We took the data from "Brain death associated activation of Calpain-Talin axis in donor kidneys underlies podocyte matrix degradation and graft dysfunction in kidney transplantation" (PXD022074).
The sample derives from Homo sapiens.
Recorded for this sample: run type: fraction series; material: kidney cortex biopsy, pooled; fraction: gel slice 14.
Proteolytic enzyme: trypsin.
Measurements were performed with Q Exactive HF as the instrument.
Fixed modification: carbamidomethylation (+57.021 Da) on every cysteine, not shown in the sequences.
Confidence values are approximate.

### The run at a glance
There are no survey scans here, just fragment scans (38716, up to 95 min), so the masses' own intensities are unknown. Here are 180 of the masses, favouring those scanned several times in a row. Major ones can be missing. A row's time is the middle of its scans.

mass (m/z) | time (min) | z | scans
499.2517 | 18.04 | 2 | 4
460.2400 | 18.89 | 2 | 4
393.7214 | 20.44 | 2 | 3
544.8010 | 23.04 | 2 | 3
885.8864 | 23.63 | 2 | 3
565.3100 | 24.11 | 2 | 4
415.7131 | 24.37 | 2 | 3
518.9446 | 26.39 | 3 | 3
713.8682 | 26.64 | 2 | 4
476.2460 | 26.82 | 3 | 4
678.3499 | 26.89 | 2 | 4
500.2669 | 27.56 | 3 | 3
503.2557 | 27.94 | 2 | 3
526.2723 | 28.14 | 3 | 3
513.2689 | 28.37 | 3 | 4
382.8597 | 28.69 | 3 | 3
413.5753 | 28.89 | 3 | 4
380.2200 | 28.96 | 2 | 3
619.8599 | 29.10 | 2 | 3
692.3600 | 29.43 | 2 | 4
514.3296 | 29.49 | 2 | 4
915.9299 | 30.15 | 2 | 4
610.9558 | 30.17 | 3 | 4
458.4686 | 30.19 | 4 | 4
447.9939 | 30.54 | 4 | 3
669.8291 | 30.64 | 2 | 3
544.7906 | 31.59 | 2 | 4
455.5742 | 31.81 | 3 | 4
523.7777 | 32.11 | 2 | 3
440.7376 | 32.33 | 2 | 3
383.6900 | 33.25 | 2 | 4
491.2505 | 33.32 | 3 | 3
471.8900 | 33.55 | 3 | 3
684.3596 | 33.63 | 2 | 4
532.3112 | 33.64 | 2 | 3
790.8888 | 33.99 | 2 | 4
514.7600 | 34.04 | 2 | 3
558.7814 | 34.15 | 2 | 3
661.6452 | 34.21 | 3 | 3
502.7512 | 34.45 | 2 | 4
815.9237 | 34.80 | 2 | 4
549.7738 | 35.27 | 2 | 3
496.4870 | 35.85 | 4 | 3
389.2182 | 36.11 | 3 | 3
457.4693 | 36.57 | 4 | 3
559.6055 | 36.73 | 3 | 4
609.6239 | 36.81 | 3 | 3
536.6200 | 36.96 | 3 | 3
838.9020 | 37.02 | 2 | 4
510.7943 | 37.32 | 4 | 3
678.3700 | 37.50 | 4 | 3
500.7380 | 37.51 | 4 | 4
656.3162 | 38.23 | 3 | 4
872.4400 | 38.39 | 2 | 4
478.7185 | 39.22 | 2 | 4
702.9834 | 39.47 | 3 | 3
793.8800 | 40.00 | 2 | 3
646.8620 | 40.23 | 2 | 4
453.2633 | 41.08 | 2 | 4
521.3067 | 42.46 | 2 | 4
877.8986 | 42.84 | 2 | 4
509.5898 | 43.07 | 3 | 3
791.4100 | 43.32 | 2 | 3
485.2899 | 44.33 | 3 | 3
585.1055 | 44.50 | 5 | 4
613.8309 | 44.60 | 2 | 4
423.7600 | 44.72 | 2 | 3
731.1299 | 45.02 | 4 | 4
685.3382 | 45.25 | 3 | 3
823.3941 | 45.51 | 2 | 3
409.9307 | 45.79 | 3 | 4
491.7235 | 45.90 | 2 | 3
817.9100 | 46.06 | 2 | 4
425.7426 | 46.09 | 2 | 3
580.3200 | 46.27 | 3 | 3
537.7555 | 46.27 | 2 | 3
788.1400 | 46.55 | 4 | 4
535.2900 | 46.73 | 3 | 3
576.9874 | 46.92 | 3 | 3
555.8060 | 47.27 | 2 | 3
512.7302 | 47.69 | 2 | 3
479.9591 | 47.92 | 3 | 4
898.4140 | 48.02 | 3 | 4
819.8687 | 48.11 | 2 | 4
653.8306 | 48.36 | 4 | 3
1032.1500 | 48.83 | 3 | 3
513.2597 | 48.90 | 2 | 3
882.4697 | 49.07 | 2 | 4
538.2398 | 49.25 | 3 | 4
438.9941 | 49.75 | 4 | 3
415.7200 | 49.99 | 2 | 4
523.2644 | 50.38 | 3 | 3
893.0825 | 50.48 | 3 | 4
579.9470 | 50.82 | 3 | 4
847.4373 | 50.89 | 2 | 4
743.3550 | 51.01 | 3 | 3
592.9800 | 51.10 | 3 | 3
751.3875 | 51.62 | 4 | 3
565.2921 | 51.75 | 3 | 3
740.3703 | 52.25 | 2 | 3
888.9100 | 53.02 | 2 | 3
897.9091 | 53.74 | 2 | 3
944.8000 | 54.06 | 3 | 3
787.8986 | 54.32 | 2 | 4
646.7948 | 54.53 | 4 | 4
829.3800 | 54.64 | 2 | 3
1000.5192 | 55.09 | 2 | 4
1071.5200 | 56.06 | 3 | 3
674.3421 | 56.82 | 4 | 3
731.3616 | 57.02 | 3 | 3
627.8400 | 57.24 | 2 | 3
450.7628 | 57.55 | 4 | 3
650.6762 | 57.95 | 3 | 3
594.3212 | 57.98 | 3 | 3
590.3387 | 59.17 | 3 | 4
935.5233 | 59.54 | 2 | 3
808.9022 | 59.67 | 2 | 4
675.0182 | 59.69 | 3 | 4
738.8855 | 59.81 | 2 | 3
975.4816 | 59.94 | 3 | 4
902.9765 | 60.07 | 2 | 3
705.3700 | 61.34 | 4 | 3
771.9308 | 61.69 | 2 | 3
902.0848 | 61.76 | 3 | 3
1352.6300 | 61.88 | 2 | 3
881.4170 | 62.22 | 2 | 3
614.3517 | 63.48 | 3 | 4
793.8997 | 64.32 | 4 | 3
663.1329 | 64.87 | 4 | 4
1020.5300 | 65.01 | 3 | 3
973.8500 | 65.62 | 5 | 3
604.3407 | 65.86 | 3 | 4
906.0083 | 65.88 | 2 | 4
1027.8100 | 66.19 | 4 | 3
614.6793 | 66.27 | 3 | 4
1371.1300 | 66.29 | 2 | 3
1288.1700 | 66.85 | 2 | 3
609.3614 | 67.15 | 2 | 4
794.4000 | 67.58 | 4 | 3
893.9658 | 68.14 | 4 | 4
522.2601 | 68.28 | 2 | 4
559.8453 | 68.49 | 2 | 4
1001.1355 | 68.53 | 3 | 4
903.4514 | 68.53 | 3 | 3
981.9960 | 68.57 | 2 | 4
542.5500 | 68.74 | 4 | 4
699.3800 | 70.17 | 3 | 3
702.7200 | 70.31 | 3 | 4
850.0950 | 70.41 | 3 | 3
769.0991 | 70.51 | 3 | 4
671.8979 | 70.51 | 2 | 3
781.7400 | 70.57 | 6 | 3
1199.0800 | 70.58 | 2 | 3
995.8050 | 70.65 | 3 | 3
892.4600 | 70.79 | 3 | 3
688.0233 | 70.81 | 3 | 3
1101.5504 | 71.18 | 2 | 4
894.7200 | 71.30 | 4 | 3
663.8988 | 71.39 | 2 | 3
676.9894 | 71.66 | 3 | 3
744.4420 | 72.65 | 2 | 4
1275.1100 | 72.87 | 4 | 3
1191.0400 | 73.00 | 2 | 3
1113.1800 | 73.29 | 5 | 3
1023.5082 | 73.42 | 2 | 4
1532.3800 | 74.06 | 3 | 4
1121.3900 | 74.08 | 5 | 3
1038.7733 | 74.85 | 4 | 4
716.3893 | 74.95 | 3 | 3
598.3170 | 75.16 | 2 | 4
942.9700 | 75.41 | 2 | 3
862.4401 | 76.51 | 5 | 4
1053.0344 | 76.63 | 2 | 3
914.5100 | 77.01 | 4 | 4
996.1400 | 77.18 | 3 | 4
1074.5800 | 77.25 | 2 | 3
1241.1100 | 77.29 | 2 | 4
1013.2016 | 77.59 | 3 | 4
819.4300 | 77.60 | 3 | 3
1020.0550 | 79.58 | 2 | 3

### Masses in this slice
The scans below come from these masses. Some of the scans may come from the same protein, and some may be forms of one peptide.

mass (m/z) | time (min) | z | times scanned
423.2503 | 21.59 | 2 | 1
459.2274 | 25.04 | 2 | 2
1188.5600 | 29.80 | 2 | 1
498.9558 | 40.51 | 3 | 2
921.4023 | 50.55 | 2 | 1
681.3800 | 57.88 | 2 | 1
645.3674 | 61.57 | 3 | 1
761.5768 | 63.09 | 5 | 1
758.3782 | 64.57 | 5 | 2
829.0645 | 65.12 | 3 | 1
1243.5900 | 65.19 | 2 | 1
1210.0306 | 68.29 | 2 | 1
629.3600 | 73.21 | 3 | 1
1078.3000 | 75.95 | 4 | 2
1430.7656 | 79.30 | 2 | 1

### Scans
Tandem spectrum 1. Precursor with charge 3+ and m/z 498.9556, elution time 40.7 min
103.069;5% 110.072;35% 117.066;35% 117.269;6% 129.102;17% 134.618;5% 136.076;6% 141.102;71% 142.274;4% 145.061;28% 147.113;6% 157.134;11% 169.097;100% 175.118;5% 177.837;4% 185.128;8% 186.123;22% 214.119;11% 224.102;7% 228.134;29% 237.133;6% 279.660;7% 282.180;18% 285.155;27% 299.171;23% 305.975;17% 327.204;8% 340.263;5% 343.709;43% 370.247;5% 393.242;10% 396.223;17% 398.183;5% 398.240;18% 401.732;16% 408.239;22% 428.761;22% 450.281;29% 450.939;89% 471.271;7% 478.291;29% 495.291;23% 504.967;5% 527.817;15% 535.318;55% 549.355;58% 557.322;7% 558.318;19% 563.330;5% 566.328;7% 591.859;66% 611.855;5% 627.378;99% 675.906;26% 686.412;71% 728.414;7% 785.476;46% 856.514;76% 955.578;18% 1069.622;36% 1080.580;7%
Candidate sequences: {"GSPAINVAVHVFRK": "99%"}
Peak identities: 147.113 (y1); 450.281 (y3); 549.355 (y4); 686.412 (y5); 343.709 (y5^2+); 785.476 (y6); 393.242 (y6^2+); 856.514 (y7); 428.761 (y7^2+); 955.578 (y8); 478.291 (y8^2+); 1069.622 (y9); 535.318 (y9^2+); 591.859 (y10^2+); 627.378 (y11^2+); 675.906 (y12^2+); 450.939 (y12^3+); 145.061 (b2); 129.102 (y1-H2O); 224.102 (b3-H2O); 117.066 (a2); 214.119 (a3); 141.102 (PA-CO internal); 157.134 (AI-CO internal); 169.097 (PA internal); 185.128 (AI internal); 228.134 (IN internal); 237.133 (VH internal); 282.180 (PAI internal); 285.155 (NVA internal); 299.171 (AIN internal); 327.204 (INV internal); 396.223 (PAIN internal); 398.240 (AINV internal); 495.291 (PAINV internal); 566.328 (PAINVA internal); 110.072 (imm H)

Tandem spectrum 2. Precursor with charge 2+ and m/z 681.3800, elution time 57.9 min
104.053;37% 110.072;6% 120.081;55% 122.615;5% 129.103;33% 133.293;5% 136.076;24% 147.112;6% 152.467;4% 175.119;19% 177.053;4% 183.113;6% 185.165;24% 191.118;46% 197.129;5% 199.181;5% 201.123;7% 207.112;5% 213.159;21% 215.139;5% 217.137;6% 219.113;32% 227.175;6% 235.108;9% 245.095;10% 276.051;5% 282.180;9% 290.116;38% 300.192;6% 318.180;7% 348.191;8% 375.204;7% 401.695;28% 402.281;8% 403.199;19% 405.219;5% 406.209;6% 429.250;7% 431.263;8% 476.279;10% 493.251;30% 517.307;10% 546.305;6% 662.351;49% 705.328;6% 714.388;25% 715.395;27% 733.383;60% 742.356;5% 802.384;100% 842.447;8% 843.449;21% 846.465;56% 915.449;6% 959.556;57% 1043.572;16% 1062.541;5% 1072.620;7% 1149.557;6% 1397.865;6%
Candidate sequences: {"TGMILLAGEITSR": "99%"}
Peak identities: 175.119 (y1); 476.279 (y4); 662.351 (y6); 733.383 (y7); 846.465 (y8); 959.556 (y9); 1072.620 (y10); 290.116 (b3); 403.199 (b4); 375.204 (a4); 104.053 (imm M)
Probably co-isolated: VLSFIPPDGNFR, 2+, precursor 681.36. Ions: 213.159 (b2); 300.192 (b3); 493.251 (y4); 705.328 (y6); 802.384 (y7); 1062.541 (y9)

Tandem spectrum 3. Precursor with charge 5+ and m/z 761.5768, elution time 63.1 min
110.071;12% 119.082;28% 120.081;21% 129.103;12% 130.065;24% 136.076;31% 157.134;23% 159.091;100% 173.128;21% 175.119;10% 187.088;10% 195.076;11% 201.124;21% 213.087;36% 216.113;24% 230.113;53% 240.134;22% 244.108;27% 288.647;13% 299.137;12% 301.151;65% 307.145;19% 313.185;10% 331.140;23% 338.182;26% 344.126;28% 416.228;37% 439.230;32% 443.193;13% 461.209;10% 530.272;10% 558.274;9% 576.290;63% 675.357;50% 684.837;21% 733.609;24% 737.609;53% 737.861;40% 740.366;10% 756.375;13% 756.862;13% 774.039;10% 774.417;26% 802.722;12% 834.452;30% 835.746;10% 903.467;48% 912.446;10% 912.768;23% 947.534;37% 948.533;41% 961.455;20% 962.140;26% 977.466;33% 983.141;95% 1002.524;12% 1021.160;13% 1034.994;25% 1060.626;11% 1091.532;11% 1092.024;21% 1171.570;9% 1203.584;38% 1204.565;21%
Candidate sequences: {"ISGWTQALPDMVVSHLFGKEEM(+15.99)QSNVEVVHTYR": "99%"}
Peak identities: 175.119 (y1); 338.182 (y2); 439.230 (y3); 576.290 (y4); 288.647 (y4^2+); 675.357 (y5); 774.417 (y6); 903.467 (y7); 961.455 (y16^2+); 1034.994 (y17^2+); 1091.532 (y18^2+); 1203.584 (y20^2+); 802.722 (y20^3+); 835.746 (y21^3+); 912.446 (y23^3+); 983.141 (y25^3+); 201.124 (b2); 558.274 (y4-H2O); 240.134 (b3-H2O); 173.128 (a2); 213.087 (PD internal); 216.113 (GW-CO internal); 230.113 (TQ internal); 244.108 (GW internal); 301.151 (TQA internal); 313.185 (QAL internal); 331.140 (SGW internal); 344.126 (PDM internal); 443.193 (PDMV internal); 110.071 (imm H); 120.081 (imm F); 136.076 (imm Y); 159.091 (imm W); 1092.024 (y18^2+ M+1)

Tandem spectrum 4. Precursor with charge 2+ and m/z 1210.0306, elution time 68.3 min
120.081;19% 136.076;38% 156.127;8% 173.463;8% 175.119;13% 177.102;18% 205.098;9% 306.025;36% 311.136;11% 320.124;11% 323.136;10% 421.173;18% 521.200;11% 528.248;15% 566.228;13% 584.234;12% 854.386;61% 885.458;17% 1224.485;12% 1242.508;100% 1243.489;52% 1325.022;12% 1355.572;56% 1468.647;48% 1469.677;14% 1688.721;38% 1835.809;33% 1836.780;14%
Candidate sequences: {"GFDTYFGYLLGSEDYYSHER": "99%"}
Peak identities: 175.119 (y1); 528.248 (y4); 854.386 (y6); 1242.508 (y10); 1355.572 (y11); 1468.647 (y12); 1835.809 (y15); 205.098 (b2); 320.124 (b3); 421.173 (b4); 584.234 (b5); 1224.485 (y10-H2O); 566.228 (b5-H2O); 177.102 (a2); 311.136 (YF internal); 120.081 (imm F); 136.076 (imm Y)

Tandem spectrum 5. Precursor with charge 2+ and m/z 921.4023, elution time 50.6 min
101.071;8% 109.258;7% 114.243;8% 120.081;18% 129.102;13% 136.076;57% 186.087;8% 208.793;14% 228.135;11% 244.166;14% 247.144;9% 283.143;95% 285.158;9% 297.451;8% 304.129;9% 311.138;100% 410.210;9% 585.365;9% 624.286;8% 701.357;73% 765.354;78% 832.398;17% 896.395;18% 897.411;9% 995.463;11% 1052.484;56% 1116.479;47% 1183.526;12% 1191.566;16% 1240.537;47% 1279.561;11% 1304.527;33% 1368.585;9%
Candidate sequences: {"YFVQGMGYMPSASM(+15.99)TR": "90%"}
Peak identities: 765.354 (y7); 896.395 (y8); 1116.479 (y10); 1304.527 (y12); 311.138 (b2); 410.210 (b3); 701.357 (y7-CH4SO); 832.398 (y8-CH4SO); 995.463 (y9-CH4SO); 1052.484 (y10-CH4SO); 1183.526 (y11-CH4SO); 1240.537 (y12-CH4SO); 283.143 (a2); 186.087 (QG internal); 228.135 (VQ internal); 247.144 (FV internal); 101.071 (imm Q); 120.081 (imm F); 136.076 (imm Y)

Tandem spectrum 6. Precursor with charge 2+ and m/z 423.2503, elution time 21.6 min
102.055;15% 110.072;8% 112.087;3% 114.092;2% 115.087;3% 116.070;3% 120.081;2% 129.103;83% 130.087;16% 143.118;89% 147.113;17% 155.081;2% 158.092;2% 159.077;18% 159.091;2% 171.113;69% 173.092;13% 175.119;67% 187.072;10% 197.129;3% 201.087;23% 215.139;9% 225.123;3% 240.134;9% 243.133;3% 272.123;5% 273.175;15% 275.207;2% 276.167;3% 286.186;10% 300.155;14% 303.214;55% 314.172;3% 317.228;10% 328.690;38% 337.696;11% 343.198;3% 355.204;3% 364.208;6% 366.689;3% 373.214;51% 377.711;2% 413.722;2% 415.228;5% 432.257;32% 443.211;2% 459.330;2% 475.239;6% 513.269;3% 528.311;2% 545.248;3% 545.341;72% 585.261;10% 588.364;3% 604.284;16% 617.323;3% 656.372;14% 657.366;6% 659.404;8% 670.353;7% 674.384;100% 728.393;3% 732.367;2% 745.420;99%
Candidate sequences: {"VAELEKR isolated at M+1": "90%", "IGSREKR": "5%"}
Peak identities (top candidate): 175.119 (y1); 303.214 (y2); 432.257 (y3); 545.341 (y4); 273.175 (y4^2+); 674.384 (y5); 337.696 (y5^2+); 745.420 (y6); 373.214 (y6^2+); 171.113 (b2); 300.155 (b3); 158.092 (y1-NH3); 286.186 (y2-NH3); 415.228 (y3-NH3); 528.311 (y4-NH3); 656.372 (y5-H2O); 328.690 (y5-H2O^2+); 728.393 (y6-NH3); 364.208 (y6-H2O^2+); 143.118 (a2); 173.092 (AE-CO internal); 201.087 (AE internal); 215.139 (EL-CO internal); 225.123 (EL-H2O internal); 243.133 (EL internal); 314.172 (AEL internal); 443.211 (AELE internal); 102.055 (imm E); 112.087 (imm R-NH3)

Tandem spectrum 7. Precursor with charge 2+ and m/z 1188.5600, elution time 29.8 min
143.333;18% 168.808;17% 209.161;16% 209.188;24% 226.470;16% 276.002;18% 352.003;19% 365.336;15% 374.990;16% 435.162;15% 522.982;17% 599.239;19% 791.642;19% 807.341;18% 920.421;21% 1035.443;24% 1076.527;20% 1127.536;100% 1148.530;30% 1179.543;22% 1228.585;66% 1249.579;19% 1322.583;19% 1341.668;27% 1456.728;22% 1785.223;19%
Candidate sequences: {"SHTSEGAHLDITPNSGAAGNSAGPK": "90%"}
Peak identities: 1127.536 (y13); 1228.585 (y14); 1341.668 (y15); 1456.728 (y16); 1076.527 (y23^2+); 599.239 (b6); 807.341 (b8); 920.421 (b9); 1035.443 (b10); 1148.530 (b11); 1249.579 (b12); 1179.543 (precursor-H2O^2+)

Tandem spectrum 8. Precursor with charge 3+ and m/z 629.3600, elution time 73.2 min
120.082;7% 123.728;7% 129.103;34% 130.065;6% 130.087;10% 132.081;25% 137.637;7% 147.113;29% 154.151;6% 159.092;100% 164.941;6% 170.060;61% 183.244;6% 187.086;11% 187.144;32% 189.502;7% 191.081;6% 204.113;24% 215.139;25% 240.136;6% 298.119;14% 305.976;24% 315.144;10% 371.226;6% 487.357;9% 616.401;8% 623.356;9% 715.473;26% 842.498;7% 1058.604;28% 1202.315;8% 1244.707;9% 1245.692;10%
Candidate sequences: {"WQTLLSVDDLVEKLVK": "90%"}
Peak identities: 147.113 (y1); 487.357 (y4); 616.401 (y5); 715.473 (y6); 1058.604 (y9); 1244.707 (y11); 315.144 (b2); 129.103 (y1-H2O); 130.087 (y1-NH3); 298.119 (b2-NH3); 623.356 (precursor-H2O^3+); 187.144 (TL-CO internal); 215.139 (TL internal); 371.226 (EKL internal); 159.092 (imm W)

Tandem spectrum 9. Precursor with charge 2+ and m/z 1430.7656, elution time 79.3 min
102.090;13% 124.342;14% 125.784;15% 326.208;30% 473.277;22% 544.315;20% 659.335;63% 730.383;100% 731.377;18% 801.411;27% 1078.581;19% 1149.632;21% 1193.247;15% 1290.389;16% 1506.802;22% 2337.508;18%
Candidate sequences: {"(+42.01)-IVAFADAAVEPIDFPIAPVYAASMVLK": "40%", "another sequence or form": "60%"}
Peak identities: 1078.581 (y10); 1149.632 (y11); 326.208 (b3); 473.277 (b4); 544.315 (b5); 659.335 (b6); 730.383 (b7); 801.411 (b8)

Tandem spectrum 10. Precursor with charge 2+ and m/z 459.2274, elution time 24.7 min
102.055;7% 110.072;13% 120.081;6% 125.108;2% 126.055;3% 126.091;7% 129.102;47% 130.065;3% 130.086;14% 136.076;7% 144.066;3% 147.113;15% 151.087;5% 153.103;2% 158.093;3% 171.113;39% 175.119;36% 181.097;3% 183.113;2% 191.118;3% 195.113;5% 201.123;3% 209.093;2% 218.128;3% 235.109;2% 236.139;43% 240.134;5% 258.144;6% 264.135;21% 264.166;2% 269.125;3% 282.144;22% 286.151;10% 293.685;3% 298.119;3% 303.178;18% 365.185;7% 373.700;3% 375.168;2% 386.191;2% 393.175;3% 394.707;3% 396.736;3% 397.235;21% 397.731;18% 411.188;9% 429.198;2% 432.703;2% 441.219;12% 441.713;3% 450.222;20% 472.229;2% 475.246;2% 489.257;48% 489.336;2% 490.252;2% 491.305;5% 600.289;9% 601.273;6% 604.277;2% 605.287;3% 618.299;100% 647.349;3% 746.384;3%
Candidate sequences: {"EAVEQWR": "45%", "EAVEWQR": "40%", "another sequence or form": "15%"}
Peak identities (top candidate): 175.119 (y1); 489.257 (y3); 618.299 (y4); 394.707 (y6^2+); 429.198 (b4); 158.093 (y1-NH3); 472.229 (y3-NH3); 600.289 (y4-H2O); 601.273 (y4-NH3); 386.191 (y6-NH3^2+); 282.144 (b3-H2O); 411.188 (b4-H2O); 102.055 (a1); 450.222 (precursor-H2O^2+); 171.113 (AV internal)

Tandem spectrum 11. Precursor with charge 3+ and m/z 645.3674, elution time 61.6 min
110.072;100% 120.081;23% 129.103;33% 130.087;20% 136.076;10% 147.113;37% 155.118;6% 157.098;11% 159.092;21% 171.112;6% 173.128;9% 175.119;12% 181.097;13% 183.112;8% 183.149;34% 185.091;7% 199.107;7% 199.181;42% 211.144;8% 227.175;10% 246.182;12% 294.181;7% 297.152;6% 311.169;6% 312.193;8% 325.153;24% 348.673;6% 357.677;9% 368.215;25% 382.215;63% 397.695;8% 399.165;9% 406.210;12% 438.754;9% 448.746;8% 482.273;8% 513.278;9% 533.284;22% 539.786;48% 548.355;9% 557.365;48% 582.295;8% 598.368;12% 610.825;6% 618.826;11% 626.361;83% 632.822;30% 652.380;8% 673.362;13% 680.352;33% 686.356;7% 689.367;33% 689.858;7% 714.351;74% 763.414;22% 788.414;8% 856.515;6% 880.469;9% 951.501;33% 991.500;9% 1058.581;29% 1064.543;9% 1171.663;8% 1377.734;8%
Candidate sequences: {"NRELIHISDWLPTLVK": "99%"}
Peak identities: 147.113 (y1); 246.182 (y2); 557.365 (y5); 856.515 (y7); 1058.581 (y9); 1171.663 (y10); 513.278 (b4); 626.361 (b5); 763.414 (b6); 382.215 (b6^2+); 438.754 (b7^2+); 482.273 (b8^2+); 539.786 (b9^2+); 632.822 (b10^2+); 1377.734 (b11); 689.367 (b11^2+); 788.414 (b13^2+); 129.103 (y1-H2O); 130.087 (y1-NH3); 680.352 (b11-H2O^2+); 598.368 (a5); 171.112 (PT-CO internal); 181.097 (PT-H2O internal); 183.149 (LP-CO internal); 199.107 (PT internal); 199.181 (LI-CO internal); 211.144 (LP internal); 227.175 (LI internal); 294.181 (LPT-H2O internal); 312.193 (LPT internal); 110.072 (imm H); 159.092 (imm W)

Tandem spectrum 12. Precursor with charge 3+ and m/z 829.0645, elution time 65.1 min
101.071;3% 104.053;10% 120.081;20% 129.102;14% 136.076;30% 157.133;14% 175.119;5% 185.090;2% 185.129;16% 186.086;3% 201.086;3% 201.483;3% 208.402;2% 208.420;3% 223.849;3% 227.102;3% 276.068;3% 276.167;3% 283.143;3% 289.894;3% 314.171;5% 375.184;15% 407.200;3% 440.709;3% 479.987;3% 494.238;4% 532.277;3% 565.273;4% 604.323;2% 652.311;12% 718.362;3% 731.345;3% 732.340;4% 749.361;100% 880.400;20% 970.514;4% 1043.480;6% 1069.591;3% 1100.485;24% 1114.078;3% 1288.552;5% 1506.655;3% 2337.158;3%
Candidate sequences: {"LAEAFKYFVQGMGYMPSASMTR": "99%"}
Peak identities: 175.119 (y1); 276.167 (y2); 407.200 (y3); 494.238 (y4); 565.273 (y5); 283.143 (y5^2+); 652.311 (y6); 749.361 (y7); 375.184 (y7^2+); 880.400 (y8); 440.709 (y8^2+); 1043.480 (y9); 1100.485 (y10); 1288.552 (y12); 185.129 (b2); 314.171 (b3); 532.277 (b5); 970.514 (b8); 1069.591 (b9); 731.345 (y7-H2O); 732.340 (y7-NH3); 157.133 (a2); 185.090 (PS internal); 186.086 (QG internal); 201.086 (AE internal); 101.071 (imm Q); 104.053 (imm M); 120.081 (imm F); 136.076 (imm Y)

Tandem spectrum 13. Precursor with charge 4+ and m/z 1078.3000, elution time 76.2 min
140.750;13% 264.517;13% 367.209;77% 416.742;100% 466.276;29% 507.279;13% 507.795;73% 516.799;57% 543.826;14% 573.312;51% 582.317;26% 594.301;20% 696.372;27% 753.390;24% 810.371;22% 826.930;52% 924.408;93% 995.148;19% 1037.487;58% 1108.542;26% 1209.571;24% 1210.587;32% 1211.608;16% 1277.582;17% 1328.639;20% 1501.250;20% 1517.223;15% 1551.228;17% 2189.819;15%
Candidate sequences: no peptide assigned

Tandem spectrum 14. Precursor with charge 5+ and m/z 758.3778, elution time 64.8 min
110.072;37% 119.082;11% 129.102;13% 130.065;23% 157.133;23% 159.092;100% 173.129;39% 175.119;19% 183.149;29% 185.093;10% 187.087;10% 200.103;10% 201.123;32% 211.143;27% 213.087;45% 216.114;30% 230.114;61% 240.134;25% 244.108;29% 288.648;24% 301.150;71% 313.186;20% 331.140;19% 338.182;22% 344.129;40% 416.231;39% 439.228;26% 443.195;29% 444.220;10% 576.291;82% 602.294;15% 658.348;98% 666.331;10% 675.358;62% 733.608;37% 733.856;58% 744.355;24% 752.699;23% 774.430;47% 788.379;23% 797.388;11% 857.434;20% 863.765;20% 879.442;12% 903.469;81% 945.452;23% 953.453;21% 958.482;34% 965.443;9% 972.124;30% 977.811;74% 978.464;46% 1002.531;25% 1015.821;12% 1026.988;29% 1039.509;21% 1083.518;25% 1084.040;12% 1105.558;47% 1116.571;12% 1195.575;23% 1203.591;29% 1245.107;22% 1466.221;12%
Against scan 3, this peptide measures about 16.00 Da lighter. The peaks in common include that scan's y1, y2, y3, y4, y4^2+, y5, y6 and y7. Moved by the same mass, divided by the ion's charge: that scan's y16^2+ to 953.453, y17^2+ to 1026.988, y18^2+ to 1083.518, y20^2+ to 1195.575, y20^3+ to 797.388.
Candidate sequences: {"ISGWTQALPDMVVSHLFGKEEMQSNVEVVHTYR": "99%"}
Peak identities: 175.119 (y1); 338.182 (y2); 439.228 (y3); 576.291 (y4); 288.648 (y4^2+); 675.358 (y5); 774.430 (y6); 903.469 (y7); 1002.531 (y8); 1116.571 (y9); 1203.591 (y10); 666.331 (y11^2+); 953.453 (y16^2+); 1026.988 (y17^2+); 1083.518 (y18^2+); 1195.575 (y20^2+); 797.388 (y20^3+); 1245.107 (y21^2+); 945.452 (y24^3+); 1466.221 (y25^2+); 977.811 (y25^3+); 201.123 (b2); 444.220 (b4); 744.355 (b7); 240.134 (b3-H2O); 173.129 (a2); 183.149 (LP-CO internal); 200.103 (QA internal); 211.143 (LP internal); 213.087 (PD internal); 216.114 (GW-CO internal); 230.114 (TQ internal); 244.108 (GW internal); 301.150 (TQA internal); 313.186 (QAL internal); 331.140 (SGW internal); 443.195 (PDMV internal); 110.072 (imm H); 159.092 (imm W)

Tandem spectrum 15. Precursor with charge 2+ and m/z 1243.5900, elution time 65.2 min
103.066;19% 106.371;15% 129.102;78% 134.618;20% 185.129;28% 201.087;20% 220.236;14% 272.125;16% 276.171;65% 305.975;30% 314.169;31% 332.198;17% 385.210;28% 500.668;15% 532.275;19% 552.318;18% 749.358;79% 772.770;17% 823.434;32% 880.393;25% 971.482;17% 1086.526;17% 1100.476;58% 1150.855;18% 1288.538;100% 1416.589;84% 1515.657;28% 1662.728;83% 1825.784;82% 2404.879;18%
Candidate sequences: {"LAEAFKYFVQGMGYMPSASMTR isolated at M+1": "99%"}
Peak identities: 276.171 (y2); 749.358 (y7); 880.393 (y8); 1100.476 (y10); 1288.538 (y12); 1416.589 (y13); 1515.657 (y14); 1662.728 (y15); 1825.784 (y16); 1086.526 (y19^2+); 185.129 (b2); 314.169 (b3); 385.210 (b4); 532.275 (b5); 823.434 (b7); 201.087 (AE internal); 272.125 (AEA internal)

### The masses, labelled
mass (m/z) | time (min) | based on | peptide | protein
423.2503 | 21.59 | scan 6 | VAELEKR isolated at M+1 | DCTN2
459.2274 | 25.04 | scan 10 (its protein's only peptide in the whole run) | EAVEQWR (only a guess) | UCMA, if the peptide is right (rests on one peptide)
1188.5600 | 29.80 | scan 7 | SHTSEGAHLDITPNSGAAGNSAGPK | NDRG1
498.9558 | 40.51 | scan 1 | GSPAINVAVHVFRK | TTR
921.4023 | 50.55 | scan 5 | YFVQGMGYMPSASM(+15.99)TR | NDRG1
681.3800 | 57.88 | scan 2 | TGMILLAGEITSR | MAT2A
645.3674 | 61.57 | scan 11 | NRELIHISDWLPTLVK | ARSB
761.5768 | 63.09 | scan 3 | ISGWTQALPDMVVSHLFGKEEM(+15.99)QSNVEVVHTYR | NDRG1
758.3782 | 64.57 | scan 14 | ISGWTQALPDMVVSHLFGKEEMQSNVEVVHTYR | NDRG1
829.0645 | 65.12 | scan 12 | LAEAFKYFVQGMGYMPSASMTR | NDRG1
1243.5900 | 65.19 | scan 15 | LAEAFKYFVQGMGYMPSASMTR isolated at M+1 | NDRG1
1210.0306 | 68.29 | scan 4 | GFDTYFGYLLGSEDYYSHER | ARSB
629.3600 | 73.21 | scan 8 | WQTLLSVDDLVEKLVK | GNS
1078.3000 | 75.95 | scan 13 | unassigned | -
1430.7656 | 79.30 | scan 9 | (+42.01)-IVAFADAAVEPIDFPIAPVYAASMVLK (only a guess) | ACAT1, if the peptide is right

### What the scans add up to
- Scans 3, 5, 7, 12, 14 and 15: 4 peptides of Protein NDRG1 (NDRG1, Q92597). These scans cover residues 180-212, 301-322 and 364-388 of its 394 residues.
- Scans 4 and 11: 2 peptides of Arylsulfatase B (ARSB, P15848). These scans cover residues 161-180 and 344-359 of its 533 residues.